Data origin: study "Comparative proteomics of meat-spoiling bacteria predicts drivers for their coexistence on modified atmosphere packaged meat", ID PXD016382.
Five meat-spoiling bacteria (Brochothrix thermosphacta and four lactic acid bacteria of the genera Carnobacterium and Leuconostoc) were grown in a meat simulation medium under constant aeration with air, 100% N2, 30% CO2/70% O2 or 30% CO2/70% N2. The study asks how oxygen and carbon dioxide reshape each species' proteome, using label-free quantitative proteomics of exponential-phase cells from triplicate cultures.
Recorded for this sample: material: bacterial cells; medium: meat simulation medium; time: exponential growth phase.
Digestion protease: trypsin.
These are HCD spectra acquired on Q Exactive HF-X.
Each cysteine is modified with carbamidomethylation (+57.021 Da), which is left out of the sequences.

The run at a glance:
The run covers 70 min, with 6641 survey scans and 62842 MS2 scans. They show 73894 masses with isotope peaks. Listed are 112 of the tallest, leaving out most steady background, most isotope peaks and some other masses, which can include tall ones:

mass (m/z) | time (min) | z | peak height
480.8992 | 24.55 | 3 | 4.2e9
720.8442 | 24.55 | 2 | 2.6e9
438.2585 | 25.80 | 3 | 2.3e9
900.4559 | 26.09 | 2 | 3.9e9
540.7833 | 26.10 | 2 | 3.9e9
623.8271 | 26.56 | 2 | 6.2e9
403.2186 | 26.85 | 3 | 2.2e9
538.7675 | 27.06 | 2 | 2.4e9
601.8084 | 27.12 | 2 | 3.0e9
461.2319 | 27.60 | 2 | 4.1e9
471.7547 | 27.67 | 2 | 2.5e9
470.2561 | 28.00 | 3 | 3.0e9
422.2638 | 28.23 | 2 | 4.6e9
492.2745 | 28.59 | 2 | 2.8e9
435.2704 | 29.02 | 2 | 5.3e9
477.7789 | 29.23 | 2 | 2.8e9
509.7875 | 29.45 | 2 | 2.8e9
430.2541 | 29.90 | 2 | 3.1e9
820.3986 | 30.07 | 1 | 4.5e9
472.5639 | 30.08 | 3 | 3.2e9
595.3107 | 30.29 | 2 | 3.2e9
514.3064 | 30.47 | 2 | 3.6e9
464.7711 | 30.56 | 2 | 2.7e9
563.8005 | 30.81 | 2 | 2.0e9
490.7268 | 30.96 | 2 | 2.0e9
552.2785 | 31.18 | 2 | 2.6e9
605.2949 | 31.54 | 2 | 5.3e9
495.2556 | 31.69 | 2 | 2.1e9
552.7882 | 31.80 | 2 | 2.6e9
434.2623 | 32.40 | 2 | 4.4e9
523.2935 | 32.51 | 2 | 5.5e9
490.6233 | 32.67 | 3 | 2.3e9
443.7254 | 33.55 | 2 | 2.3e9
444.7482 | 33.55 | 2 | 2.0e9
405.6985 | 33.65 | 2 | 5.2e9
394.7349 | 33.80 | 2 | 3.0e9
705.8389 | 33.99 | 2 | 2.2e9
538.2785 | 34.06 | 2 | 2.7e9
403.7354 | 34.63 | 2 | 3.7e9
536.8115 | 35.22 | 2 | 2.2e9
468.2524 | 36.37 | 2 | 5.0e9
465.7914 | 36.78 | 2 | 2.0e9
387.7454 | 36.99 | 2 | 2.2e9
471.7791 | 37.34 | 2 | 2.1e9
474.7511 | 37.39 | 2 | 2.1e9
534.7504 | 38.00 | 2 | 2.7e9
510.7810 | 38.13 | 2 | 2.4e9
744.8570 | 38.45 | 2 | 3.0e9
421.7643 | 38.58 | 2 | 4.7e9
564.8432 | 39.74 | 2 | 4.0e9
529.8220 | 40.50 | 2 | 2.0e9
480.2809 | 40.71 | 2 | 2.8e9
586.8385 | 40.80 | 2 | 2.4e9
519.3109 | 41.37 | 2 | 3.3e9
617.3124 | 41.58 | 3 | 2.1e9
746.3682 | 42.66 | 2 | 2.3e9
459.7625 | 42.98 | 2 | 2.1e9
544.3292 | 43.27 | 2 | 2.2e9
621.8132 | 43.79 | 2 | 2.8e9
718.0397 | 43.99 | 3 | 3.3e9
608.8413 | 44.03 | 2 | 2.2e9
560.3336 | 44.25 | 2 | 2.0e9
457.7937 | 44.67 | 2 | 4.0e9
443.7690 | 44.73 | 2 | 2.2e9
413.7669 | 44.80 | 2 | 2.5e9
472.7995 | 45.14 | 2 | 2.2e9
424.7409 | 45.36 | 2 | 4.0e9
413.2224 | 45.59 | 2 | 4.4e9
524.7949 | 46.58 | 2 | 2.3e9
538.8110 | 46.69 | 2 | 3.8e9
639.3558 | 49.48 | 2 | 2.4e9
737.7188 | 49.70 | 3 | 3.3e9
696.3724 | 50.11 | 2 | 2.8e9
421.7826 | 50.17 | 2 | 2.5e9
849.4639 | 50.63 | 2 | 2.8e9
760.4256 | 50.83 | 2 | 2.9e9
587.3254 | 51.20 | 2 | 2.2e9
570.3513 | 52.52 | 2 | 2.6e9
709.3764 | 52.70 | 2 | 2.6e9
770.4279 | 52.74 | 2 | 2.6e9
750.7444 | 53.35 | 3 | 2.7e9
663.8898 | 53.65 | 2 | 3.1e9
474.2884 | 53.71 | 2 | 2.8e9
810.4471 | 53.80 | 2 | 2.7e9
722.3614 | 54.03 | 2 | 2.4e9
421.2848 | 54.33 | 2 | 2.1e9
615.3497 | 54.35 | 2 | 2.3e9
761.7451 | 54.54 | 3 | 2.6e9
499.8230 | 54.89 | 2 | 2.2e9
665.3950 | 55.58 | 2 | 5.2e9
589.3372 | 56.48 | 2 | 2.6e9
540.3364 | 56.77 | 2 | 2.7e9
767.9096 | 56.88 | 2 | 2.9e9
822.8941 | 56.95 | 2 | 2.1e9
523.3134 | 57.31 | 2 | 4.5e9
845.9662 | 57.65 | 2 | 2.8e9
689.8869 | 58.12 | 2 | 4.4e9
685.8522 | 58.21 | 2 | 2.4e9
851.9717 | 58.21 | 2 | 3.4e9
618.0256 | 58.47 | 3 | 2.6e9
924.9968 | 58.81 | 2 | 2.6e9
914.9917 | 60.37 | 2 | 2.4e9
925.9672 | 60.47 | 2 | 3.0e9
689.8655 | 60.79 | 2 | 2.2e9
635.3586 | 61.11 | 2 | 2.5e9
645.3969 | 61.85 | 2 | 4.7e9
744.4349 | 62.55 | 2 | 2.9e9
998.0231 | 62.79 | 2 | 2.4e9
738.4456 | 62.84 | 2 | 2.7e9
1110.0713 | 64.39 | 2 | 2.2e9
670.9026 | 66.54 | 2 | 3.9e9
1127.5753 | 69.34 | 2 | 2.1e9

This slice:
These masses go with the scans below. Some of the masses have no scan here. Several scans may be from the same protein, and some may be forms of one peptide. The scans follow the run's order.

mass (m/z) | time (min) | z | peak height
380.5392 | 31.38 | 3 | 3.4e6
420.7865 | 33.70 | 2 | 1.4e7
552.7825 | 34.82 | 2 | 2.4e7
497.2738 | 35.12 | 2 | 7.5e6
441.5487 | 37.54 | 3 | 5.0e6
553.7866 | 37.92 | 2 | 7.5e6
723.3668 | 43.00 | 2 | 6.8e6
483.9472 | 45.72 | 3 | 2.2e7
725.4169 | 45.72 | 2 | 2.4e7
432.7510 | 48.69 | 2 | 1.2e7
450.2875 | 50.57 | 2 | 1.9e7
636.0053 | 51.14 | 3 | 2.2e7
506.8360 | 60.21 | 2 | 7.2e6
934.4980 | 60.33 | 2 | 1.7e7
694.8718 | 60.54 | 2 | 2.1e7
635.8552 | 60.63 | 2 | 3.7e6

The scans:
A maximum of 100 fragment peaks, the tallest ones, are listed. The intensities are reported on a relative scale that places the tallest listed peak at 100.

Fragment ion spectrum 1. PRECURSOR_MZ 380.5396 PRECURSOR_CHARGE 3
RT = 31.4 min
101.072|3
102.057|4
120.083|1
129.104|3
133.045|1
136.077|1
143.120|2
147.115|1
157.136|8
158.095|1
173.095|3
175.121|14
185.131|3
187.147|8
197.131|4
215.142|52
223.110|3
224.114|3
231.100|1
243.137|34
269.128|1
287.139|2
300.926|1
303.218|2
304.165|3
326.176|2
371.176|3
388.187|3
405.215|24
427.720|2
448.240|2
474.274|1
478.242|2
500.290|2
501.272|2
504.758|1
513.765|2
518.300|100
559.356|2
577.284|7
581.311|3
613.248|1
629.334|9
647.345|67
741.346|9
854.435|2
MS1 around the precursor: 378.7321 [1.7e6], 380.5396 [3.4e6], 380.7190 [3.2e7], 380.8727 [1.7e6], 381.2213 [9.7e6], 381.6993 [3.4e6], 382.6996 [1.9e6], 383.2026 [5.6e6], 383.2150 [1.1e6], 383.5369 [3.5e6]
Interpretation: LATICYDRK [fairly high, 90%]
From: Uncharacterized protein (RAK27_03015, A0AAW9JY48)
Peak identities: y1-H2O = 129.104; Imm-C(cam) = 133.045; Imm-Y = 136.077; y1 = 147.115; a2 = 157.136; b2 = 185.131; y2 = 303.218; y5++ = 371.176; y6++ = 427.720; y7++ = 478.242; y8-H2O++ = 504.758; y8++ = 513.765; y4 = 581.311; y5 = 741.346; y6 = 854.435

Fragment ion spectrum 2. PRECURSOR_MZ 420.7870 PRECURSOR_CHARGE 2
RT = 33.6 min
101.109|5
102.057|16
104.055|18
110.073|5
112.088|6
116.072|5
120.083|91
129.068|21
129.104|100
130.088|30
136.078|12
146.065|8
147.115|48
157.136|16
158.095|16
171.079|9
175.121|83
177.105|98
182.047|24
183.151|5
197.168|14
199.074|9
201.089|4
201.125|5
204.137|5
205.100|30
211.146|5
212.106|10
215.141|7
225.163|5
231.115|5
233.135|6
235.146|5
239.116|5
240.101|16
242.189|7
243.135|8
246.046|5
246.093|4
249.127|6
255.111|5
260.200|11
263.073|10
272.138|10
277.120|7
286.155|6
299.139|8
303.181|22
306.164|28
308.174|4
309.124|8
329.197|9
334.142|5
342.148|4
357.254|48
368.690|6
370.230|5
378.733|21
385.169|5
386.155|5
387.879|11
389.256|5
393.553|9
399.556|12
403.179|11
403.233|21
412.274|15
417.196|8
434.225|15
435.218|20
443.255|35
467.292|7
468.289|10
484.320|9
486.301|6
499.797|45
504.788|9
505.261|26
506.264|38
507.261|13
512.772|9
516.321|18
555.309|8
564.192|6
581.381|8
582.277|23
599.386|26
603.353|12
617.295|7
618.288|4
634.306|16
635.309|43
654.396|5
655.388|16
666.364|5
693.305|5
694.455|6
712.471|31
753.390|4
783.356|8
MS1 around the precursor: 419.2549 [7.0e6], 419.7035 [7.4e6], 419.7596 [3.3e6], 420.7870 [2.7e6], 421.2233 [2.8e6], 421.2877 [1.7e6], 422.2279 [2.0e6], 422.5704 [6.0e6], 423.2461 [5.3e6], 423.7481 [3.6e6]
Interpretation: KLEIPIK [fairly high, 90%]
From: Helix-turn-helix domain-containing protein (RAK27_13310, A0AAW9JS70)
Peak identities: a1 = 101.109; Imm-E = 102.057; y1-H2O = 129.104; y1-NH3 = 130.088; y1 = 147.115; b2-NH3 = 225.163; b2 = 242.189; y2 = 260.200; y3 = 357.254; prec-NH3++ = 412.274; b4-NH3 = 467.292; b4 = 484.320; y5 = 599.386; b6 = 694.455; y6 = 712.471
Probably mixed in: GFEAMGAR, 2+, precursor 419.70. Ions: y1 = 175.121; b2 = 205.100; y3 = 303.181; b3 = 334.142; y4 = 434.225; y5 = 505.261; y6 = 634.306

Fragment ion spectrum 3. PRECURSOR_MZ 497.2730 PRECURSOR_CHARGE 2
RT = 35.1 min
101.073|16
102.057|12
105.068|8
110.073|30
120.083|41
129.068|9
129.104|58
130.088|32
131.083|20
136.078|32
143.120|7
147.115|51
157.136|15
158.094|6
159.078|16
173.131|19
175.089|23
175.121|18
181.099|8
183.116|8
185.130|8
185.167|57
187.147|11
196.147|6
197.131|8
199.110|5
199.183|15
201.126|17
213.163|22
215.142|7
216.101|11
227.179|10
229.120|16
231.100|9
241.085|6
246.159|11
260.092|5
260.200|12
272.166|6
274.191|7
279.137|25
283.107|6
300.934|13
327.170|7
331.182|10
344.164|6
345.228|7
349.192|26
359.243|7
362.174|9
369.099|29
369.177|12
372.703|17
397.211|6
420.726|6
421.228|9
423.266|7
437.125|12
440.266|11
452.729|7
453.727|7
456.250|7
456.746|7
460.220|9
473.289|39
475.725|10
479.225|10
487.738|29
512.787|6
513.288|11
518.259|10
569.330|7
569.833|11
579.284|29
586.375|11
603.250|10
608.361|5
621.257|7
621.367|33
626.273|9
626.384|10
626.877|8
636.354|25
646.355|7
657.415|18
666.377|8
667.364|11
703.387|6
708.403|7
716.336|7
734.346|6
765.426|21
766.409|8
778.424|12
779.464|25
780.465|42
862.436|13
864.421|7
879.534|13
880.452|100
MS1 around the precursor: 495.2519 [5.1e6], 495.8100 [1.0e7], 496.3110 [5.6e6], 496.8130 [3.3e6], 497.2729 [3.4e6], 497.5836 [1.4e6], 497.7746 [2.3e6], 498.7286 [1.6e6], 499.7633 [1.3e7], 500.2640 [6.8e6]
Interpretation: IVNEYDIK [low, 55%]
From: Polysaccharide biosynthesis protein (MX635_03900, A0AAW8R795), if the peptide is right
Peak identities: Imm-E = 102.057; y1-H2O = 129.104; y1-NH3 = 130.088; Imm-Y = 136.078; y1 = 147.115; a2 = 185.167; b2 = 213.163; y2 = 260.200; b4 = 456.250; b6-H2O = 716.336; b6 = 734.346; y7-H2O = 862.436; y7 = 880.452

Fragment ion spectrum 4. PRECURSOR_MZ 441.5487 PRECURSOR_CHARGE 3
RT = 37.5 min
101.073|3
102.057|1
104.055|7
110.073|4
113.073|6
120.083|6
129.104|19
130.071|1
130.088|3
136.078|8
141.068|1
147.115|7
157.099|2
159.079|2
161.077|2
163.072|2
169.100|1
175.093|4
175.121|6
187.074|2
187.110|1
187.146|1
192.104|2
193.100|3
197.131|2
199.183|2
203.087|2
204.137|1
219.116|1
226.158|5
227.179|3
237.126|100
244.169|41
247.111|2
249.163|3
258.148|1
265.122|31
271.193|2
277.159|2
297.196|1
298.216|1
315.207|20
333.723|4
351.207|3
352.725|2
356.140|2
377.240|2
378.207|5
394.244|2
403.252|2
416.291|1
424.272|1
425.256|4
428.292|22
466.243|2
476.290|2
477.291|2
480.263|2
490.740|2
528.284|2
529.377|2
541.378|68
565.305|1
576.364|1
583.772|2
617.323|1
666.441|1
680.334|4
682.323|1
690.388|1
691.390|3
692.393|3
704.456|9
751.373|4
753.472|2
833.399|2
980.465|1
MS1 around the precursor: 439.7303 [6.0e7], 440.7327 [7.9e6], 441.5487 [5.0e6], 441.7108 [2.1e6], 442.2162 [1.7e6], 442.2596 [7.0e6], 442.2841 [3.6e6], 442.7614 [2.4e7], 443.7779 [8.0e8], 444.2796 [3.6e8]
Interpretation: GVGEFESHTGFR [fairly high, 90%]
From: Uncharacterized protein (RAK27_03015, A0AAW9JY48)
Peak identities: Imm-E = 102.057; Imm-H = 110.073; Imm-F = 120.083; a2 = 129.104; b2 = 157.099; y1 = 175.121; y4 = 480.263; y8++ = 490.740; y10++ = 583.772; y5 = 617.323; y7 = 833.399; y8 = 980.465

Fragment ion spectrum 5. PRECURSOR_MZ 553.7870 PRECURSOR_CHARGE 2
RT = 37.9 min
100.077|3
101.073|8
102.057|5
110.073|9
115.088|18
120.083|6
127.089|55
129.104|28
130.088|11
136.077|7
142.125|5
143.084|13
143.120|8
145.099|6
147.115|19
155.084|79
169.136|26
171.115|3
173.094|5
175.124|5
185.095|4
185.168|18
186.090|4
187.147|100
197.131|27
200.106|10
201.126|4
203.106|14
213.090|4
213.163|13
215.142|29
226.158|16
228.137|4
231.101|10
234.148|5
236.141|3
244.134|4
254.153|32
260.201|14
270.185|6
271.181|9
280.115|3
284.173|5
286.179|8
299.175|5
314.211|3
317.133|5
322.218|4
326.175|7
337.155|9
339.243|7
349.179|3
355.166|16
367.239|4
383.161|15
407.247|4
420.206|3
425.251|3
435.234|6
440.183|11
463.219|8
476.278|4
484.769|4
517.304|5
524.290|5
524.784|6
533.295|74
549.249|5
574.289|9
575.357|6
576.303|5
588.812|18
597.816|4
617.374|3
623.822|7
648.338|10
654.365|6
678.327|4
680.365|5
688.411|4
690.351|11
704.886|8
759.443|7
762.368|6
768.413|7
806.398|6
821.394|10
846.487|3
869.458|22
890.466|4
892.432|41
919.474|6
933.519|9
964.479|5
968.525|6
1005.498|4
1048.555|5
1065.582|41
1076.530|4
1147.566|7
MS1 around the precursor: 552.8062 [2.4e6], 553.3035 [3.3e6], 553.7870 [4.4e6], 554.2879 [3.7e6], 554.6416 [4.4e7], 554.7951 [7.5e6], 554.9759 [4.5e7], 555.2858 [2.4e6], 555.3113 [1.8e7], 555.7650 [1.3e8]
Interpretation: TIAMNLNDSK [high, 99%]
From: NEAT domain-containing protein (RAK27_10795, A0AAW9K085)
Peak identities: y1-H2O = 129.104; y1-NH3 = 130.088; y1 = 147.115; a2 = 187.147; b2-H2O = 197.131; b2 = 215.142; y2 = 234.148; b3 = 286.179; AMN internal = 317.133; y3 = 349.179; y4 = 463.219; y5 = 576.303; y6 = 690.351; y7 = 821.394; y8 = 892.432
Probably mixed in: AAGVIVAADKNVEMNR, 3+, precursor 553.30. Ions: b2 = 143.084; b3 = 200.106; b4 = 299.175; y3 = 420.206; y4 = 549.249; y6 = 762.368; y7 = 890.466; y8 = 1005.498; y9 = 1076.530; y10 = 1147.566

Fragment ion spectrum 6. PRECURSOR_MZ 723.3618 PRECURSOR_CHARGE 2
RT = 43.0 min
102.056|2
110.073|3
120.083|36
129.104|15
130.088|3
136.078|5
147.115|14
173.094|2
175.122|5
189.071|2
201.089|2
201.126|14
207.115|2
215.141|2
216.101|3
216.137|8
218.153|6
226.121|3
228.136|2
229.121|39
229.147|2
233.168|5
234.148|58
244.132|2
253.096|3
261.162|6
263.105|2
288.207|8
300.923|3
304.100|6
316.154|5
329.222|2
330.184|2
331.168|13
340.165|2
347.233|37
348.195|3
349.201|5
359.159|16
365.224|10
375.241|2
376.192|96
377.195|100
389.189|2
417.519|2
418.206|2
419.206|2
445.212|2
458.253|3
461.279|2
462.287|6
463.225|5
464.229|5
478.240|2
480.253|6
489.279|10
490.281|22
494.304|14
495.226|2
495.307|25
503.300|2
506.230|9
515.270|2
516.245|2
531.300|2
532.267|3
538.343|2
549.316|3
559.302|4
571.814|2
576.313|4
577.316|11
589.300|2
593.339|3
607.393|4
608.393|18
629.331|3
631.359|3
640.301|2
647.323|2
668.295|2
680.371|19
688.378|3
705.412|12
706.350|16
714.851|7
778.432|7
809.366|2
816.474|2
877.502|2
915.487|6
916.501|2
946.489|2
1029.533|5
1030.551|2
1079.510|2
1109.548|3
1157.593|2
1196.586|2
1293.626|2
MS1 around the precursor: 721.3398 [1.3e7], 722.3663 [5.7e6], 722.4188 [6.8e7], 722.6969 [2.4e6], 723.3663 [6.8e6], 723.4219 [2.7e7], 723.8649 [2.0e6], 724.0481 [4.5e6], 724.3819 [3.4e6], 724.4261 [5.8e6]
Interpretation: GMDINHFQQSLR [fairly high, 90%]
From: Uncharacterized protein (RAK27_03015, A0AAW9JY48)
Peak identities: Imm-H = 110.073; Imm-F = 120.083; y1 = 175.122; b2 = 189.071; y2 = 288.207; b3 = 304.100; y3 = 375.241; y7++ = 458.253; y4 = 503.300; y8++ = 515.270; y9++ = 571.814; y10++ = 629.331; y5 = 631.359; b6 = 668.295; prec-NH3++ = 714.851; y6 = 778.432; y7 = 915.487; y8 = 1029.533

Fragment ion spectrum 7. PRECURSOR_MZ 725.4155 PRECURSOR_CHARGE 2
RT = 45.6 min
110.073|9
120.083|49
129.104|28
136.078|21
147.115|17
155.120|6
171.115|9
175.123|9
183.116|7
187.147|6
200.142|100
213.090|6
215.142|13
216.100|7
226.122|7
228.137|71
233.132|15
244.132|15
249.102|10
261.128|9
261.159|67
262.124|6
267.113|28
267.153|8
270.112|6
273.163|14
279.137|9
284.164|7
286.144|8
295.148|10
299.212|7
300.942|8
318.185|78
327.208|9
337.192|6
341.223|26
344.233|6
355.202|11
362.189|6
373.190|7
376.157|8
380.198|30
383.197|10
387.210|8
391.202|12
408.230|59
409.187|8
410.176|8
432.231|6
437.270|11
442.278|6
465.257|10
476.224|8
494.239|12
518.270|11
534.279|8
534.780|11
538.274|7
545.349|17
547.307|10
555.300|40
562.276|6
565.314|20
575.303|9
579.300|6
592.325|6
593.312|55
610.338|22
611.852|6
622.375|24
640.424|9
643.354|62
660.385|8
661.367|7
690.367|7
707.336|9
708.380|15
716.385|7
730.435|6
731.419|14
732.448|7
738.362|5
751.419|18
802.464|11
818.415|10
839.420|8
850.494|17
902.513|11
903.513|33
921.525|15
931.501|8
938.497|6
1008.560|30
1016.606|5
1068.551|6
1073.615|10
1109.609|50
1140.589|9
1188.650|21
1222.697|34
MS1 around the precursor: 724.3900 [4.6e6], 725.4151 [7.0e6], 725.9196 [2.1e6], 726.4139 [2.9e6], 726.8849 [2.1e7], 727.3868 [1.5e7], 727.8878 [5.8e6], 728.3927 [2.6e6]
Interpretation: NILTSAVEGPHALK [high, 99%]
From: VWA domain-containing protein (CNY62_04250, A0A1D2LLL7, Brochothrix thermosphacta)
Peak identities: Imm-H = 110.073; y1-H2O = 129.104; y1 = 147.115; a2 = 200.142; b2 = 228.137; VEG internal = 286.144; b3 = 341.223; VEGP internal = 383.197; y12++ = 611.852; y6 = 622.375; b13-H2O++ = 643.354; y7 = 751.419; y8 = 850.494; y9-H2O = 903.513; y9 = 921.525; y10 = 1008.560; y11 = 1109.609; y12 = 1222.697

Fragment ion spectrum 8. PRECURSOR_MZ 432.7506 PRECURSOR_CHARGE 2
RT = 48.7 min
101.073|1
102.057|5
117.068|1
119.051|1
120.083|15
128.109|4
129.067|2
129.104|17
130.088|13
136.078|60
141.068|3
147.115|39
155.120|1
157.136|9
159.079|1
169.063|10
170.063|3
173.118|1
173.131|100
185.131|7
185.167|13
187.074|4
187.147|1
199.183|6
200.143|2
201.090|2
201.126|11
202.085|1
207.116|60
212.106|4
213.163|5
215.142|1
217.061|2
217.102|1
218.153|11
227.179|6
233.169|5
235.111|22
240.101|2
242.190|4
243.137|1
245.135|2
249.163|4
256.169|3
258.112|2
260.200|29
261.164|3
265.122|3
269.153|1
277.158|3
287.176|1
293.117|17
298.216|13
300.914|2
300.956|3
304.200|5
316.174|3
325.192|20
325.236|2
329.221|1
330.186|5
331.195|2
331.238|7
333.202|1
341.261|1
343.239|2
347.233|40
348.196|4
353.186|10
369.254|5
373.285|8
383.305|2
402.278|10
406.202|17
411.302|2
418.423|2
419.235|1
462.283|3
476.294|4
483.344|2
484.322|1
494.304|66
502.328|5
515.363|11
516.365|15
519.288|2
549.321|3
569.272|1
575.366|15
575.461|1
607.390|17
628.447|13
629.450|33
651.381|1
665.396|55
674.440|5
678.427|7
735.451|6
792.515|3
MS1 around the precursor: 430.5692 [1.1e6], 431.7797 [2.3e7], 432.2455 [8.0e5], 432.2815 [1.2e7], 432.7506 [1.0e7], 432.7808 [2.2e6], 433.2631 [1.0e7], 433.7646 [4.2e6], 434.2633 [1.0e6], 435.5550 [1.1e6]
Interpretation: EGALFSLK [high, 99%]
From: Uncharacterized protein (RAK27_03015, A0AAW9JY48)
Peak identities: a1 = 102.057; Imm-F = 120.083; y1-H2O = 129.104; y1-NH3 = 130.088; y1 = 147.115; a2 = 159.079; b2-H2O = 169.063; b2 = 187.074; b3-H2O = 240.101; y2-H2O = 242.190; b3 = 258.112; y2 = 260.200; y5++ = 304.200; y3-H2O = 329.221; LFS-H2O internal = 330.186; y3 = 347.233; LFS internal = 348.196; b4-H2O = 353.186; ALFS internal = 419.235; y4-H2O = 476.294; y4 = 494.304; y5 = 607.390; y6 = 678.427; y7 = 735.451

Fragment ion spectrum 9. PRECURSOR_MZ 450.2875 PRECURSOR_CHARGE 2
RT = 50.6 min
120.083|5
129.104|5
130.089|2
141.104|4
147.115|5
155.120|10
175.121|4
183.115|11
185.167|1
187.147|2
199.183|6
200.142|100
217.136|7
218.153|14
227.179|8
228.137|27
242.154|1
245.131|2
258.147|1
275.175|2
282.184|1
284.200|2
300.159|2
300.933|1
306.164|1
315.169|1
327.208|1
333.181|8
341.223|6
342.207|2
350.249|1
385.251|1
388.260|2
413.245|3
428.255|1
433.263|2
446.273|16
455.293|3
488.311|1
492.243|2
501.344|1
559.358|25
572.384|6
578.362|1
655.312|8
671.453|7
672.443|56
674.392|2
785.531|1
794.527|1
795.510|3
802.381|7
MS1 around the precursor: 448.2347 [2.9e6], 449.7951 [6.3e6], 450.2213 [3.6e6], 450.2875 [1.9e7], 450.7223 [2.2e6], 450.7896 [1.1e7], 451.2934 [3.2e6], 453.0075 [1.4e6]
Interpretation: NILLLDAK [medium, 80%]
From: Uncharacterized protein (RAK27_03015, A0AAW9JY48), if the peptide is right
Peak identities: y1-H2O = 129.104; y1-NH3 = 130.089; y1 = 147.115; IL-CO internal = 199.183; a2 = 200.142; y2 = 218.153; IL internal = 227.179; b2 = 228.137; LDA internal = 300.159; y3-H2O = 315.169; y3 = 333.181; b3 = 341.223; LLD internal = 342.207; LLDA internal = 413.245; y4-H2O = 428.255; LLLD internal = 455.293; y5 = 559.358; y6 = 672.443; y7 = 785.531

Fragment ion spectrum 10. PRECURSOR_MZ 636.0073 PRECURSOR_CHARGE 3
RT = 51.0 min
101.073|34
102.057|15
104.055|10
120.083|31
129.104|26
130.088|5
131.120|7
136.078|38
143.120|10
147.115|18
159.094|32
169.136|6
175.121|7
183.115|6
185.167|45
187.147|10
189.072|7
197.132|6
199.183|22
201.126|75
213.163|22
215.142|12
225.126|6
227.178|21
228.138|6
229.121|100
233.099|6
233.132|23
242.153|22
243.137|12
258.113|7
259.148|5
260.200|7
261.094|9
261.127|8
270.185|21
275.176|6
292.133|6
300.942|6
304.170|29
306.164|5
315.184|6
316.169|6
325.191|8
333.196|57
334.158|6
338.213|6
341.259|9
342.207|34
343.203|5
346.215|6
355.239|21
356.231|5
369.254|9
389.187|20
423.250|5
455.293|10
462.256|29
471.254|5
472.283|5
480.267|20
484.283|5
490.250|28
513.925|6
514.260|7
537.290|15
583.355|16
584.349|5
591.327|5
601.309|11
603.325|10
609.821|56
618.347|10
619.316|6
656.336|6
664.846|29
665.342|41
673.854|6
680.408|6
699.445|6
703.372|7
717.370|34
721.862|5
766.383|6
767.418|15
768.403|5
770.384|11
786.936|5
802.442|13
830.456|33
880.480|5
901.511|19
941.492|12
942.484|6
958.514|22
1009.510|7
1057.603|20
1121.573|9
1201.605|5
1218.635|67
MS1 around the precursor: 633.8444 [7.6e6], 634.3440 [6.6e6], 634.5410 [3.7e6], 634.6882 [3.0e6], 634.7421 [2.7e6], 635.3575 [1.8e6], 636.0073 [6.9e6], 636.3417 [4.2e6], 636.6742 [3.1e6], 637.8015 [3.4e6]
Interpretation: unidentified

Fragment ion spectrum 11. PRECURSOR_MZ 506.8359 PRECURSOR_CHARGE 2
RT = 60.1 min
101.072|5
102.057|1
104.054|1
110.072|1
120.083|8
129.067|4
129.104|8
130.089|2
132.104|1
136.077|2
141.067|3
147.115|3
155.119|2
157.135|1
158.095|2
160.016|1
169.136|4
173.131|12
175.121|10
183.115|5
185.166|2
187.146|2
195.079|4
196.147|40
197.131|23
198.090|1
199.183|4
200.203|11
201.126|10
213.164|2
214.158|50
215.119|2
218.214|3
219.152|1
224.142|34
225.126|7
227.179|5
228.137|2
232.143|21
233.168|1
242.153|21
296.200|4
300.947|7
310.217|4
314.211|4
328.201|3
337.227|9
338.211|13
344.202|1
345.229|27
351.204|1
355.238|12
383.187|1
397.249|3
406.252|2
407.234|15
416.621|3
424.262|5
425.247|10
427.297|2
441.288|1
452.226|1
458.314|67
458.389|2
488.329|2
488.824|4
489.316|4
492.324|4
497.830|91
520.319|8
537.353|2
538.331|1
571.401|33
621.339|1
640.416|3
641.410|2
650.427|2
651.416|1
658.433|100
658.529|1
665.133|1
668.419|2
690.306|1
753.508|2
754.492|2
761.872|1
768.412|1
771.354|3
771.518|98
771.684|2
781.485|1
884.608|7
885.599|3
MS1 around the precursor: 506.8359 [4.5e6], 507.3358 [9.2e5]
Interpretation: QLLSILLGR [high, 99%]
From: MarR family transcriptional regulator (RAK27_04425, A0AAW9JN95)
Peak identities: a1 = 101.072; y1-NH3 = 158.095; LS-CO internal = 173.131; y1 = 175.121; LS-H2O internal = 183.115; LL-CO internal = 199.183; LS internal = 201.126; a2 = 214.158; y2-NH3 = 215.119; b2-H2O = 224.142; b2-NH3 = 225.126; LL internal = 227.179; y2 = 232.143; b2 = 242.153; LLS-H2O internal = 296.200; LLS internal = 314.211; y3-NH3 = 328.201; b3-H2O = 337.227; b3-NH3 = 338.211; y3 = 345.229; b3 = 355.238; b4-H2O = 424.262; b4-NH3 = 425.247; LLSI internal = 427.297; y4-NH3 = 441.288; y4 = 458.314; prec-H2O++ = 497.830; b5-NH3 = 538.331; y5 = 571.401; y6-H2O = 640.416; y6-NH3 = 641.410; b6-H2O = 650.427; b6-NH3 = 651.416; y6 = 658.433; y7-H2O = 753.508; y7-NH3 = 754.492; y7 = 771.518; y8 = 884.608

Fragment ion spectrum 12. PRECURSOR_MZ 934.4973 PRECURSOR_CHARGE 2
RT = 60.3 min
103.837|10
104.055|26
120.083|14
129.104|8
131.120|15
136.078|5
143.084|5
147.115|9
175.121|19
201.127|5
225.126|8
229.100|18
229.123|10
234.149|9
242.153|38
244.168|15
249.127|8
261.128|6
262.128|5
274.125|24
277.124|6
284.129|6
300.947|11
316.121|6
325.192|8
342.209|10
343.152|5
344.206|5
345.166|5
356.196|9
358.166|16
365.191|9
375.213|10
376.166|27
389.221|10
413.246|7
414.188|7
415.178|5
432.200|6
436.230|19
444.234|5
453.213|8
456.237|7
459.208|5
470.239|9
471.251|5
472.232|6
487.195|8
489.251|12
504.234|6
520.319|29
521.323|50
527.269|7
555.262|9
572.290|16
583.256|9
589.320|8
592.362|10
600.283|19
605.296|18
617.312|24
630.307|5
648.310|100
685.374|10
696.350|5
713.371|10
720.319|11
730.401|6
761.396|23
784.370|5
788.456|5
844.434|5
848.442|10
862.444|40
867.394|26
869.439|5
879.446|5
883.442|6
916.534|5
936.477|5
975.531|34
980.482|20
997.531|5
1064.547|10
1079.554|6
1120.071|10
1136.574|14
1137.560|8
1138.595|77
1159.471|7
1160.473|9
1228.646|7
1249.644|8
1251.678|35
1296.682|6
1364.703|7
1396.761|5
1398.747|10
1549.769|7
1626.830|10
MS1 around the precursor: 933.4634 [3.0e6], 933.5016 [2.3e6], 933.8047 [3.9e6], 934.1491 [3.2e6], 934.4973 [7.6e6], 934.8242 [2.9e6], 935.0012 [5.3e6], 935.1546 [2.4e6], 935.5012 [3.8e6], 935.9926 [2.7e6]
Interpretation: LQNNFIYLTLPDAMSK [high, 99%]
From: Uncharacterized protein (RAK27_03015, A0AAW9JY48)
Peak identities: Imm-M = 104.055; Imm-F = 120.083; y1-H2O = 129.104; Imm-Y = 136.078; y1 = 147.115; b2-NH3 = 225.126; y2 = 234.149; b2 = 242.153; PDA internal = 284.129; b3 = 356.196; y3 = 365.191; NNF internal = 376.166; y4 = 436.230; b4-NH3 = 453.213; b4 = 470.239; NNFI internal = 489.251; a5 = 589.320; b5-NH3 = 600.283; b5 = 617.312; y6 = 648.310; b6-NH3 = 713.371; b6 = 730.401; y7 = 761.396; y8-H2O = 844.434; y8 = 862.444; y15-NH3++ = 869.439; y9 = 975.531; y10 = 1138.595; y11 = 1251.678; y12 = 1398.747; y14 = 1626.830

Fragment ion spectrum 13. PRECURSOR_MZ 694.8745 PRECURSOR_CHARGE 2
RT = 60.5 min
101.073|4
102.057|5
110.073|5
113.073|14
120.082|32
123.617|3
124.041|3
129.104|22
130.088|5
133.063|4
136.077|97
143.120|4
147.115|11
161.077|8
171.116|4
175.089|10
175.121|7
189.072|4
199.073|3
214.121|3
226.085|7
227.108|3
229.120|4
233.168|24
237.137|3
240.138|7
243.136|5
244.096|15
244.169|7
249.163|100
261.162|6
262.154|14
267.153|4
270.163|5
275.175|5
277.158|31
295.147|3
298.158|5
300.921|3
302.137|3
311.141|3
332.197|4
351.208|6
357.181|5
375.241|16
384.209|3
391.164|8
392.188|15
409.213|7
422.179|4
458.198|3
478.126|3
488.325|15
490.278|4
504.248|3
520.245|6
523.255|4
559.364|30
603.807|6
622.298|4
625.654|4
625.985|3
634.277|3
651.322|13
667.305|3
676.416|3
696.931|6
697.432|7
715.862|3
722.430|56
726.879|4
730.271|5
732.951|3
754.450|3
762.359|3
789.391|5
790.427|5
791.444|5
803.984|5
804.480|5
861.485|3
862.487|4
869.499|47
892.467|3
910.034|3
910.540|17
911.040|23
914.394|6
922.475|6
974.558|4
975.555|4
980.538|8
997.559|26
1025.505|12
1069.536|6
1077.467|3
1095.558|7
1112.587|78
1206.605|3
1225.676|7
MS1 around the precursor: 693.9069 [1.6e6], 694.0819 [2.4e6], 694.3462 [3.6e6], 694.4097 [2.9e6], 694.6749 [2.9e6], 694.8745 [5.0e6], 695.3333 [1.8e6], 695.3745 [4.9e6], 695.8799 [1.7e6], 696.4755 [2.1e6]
Interpretation: YLDQFYALLSR [high, 99%]
From: Uncharacterized protein (RAK27_03015, A0AAW9JY48)
Peak identities: Imm-Q = 101.073; Imm-F = 120.082; Imm-Y = 136.077; y1 = 175.121; LD internal = 229.120; DQ internal = 244.096; a2 = 249.163; y2 = 262.154; b2 = 277.158; FY internal = 311.141; LDQ internal = 357.181; y3 = 375.241; DQF internal = 391.164; b3 = 392.188; y4 = 488.325; y8-H2O++ = 490.278; b4 = 520.245; y5 = 559.364; y6 = 722.430; y7 = 869.499; y8-NH3 = 980.538; y8 = 997.559; y9-NH3 = 1095.558; y9 = 1112.587; y10 = 1225.676

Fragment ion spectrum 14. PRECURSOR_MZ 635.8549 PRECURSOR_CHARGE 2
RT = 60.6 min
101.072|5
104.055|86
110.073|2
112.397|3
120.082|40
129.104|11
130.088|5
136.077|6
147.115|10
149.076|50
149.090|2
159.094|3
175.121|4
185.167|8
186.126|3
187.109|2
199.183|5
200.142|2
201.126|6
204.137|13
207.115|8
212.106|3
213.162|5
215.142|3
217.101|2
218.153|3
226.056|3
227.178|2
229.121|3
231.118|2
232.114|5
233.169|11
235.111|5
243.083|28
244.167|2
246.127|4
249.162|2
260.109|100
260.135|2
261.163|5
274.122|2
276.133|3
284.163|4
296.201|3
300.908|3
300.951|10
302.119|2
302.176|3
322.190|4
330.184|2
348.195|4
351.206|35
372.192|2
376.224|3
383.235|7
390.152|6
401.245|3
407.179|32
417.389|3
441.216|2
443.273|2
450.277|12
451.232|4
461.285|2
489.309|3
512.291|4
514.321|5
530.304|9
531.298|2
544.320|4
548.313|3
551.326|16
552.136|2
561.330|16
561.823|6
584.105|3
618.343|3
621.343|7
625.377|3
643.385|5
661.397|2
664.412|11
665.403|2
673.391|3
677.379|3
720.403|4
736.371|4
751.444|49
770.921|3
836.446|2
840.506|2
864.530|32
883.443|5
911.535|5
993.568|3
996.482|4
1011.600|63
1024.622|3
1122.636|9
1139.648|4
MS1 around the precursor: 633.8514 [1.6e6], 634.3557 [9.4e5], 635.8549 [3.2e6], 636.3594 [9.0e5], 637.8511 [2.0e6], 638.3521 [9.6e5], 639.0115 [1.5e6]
Interpretation: MQFISLTVFGK [high, 99%]
From: MarR family transcriptional regulator (RAK27_04425, A0AAW9JN95)
Peak identities: Imm-Q = 101.072; Imm-M = 104.055; Imm-F = 120.082; y1-H2O = 129.104; y1-NH3 = 130.088; y1 = 147.115; y2-H2O = 186.126; y2-NH3 = 187.109; IS internal = 201.126; y2 = 204.137; LT internal = 215.142; a2 = 232.114; FI-CO internal = 233.169; b2-NH3 = 243.083; b2 = 260.109; FI internal = 261.163; SLT-H2O internal = 284.163; SLT internal = 302.176; FIS-H2O internal = 330.184; FIS internal = 348.195; y3 = 351.206; y7++ = 376.224; b3-NH3 = 390.152; SLTV internal = 401.245; b3 = 407.179; y4 = 450.277; FISL internal = 461.285; y5 = 551.326; y10-H2O++ = 561.330; y10-NH3++ = 561.823; y6 = 664.412; y7 = 751.444; y8 = 864.530; y9 = 1011.600; y10-NH3 = 1122.636

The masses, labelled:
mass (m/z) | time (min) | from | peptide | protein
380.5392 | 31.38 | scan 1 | LATICYDRK | Uncharacterized protein (A0AAW9JY48)
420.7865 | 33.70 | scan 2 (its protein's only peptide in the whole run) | KLEIPIK | Helix-turn-helix domain-containing protein (A0AAW9JS70) (rests on one peptide)
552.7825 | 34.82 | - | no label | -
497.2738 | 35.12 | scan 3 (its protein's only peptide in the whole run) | IVNEYDIK (uncertain) | Polysaccharide biosynthesis protein (A0AAW8R795), if the peptide is right (rests on one peptide)
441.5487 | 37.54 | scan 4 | GVGEFESHTGFR | Uncharacterized protein (A0AAW9JY48)
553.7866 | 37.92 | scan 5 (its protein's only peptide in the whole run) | TIAMNLNDSK | NEAT domain-containing protein (A0AAW9K085) (rests on one peptide)
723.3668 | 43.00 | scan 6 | GMDINHFQQSLR | Uncharacterized protein (A0AAW9JY48)
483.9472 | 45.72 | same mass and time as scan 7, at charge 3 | NILTSAVEGPHALK | VWA domain-containing protein (A0A1D2LLL7)
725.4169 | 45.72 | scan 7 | NILTSAVEGPHALK | VWA domain-containing protein (A0A1D2LLL7)
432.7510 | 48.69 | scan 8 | EGALFSLK | Uncharacterized protein (A0AAW9JY48)
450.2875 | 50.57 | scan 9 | NILLLDAK (uncertain) | Uncharacterized protein (A0AAW9JY48), if the peptide is right
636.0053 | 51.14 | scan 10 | no label | -
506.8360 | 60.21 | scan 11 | QLLSILLGR | MarR family transcriptional regulator (A0AAW9JN95)
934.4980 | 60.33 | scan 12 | LQNNFIYLTLPDAMSK | Uncharacterized protein (A0AAW9JY48)
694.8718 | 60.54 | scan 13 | YLDQFYALLSR | Uncharacterized protein (A0AAW9JY48)
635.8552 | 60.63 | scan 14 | MQFISLTVFGK | MarR family transcriptional regulator (A0AAW9JN95)

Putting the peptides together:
- Scans 1, 4, 6, 8, 12 and 13: 6 peptides of Uncharacterized protein (RAK27_03015, A0AAW9JY48). These scans cover residues 21-32, 46-57, 120-135, 140-150, 190-197 and 230-238 of its 254 residues. Scan 9 may belong here too.
- Scans 11 and 14: 2 peptides of MarR family transcriptional regulator (RAK27_04425, A0AAW9JN95). These scans cover residues 86-96 and 123-131 of its 144 residues.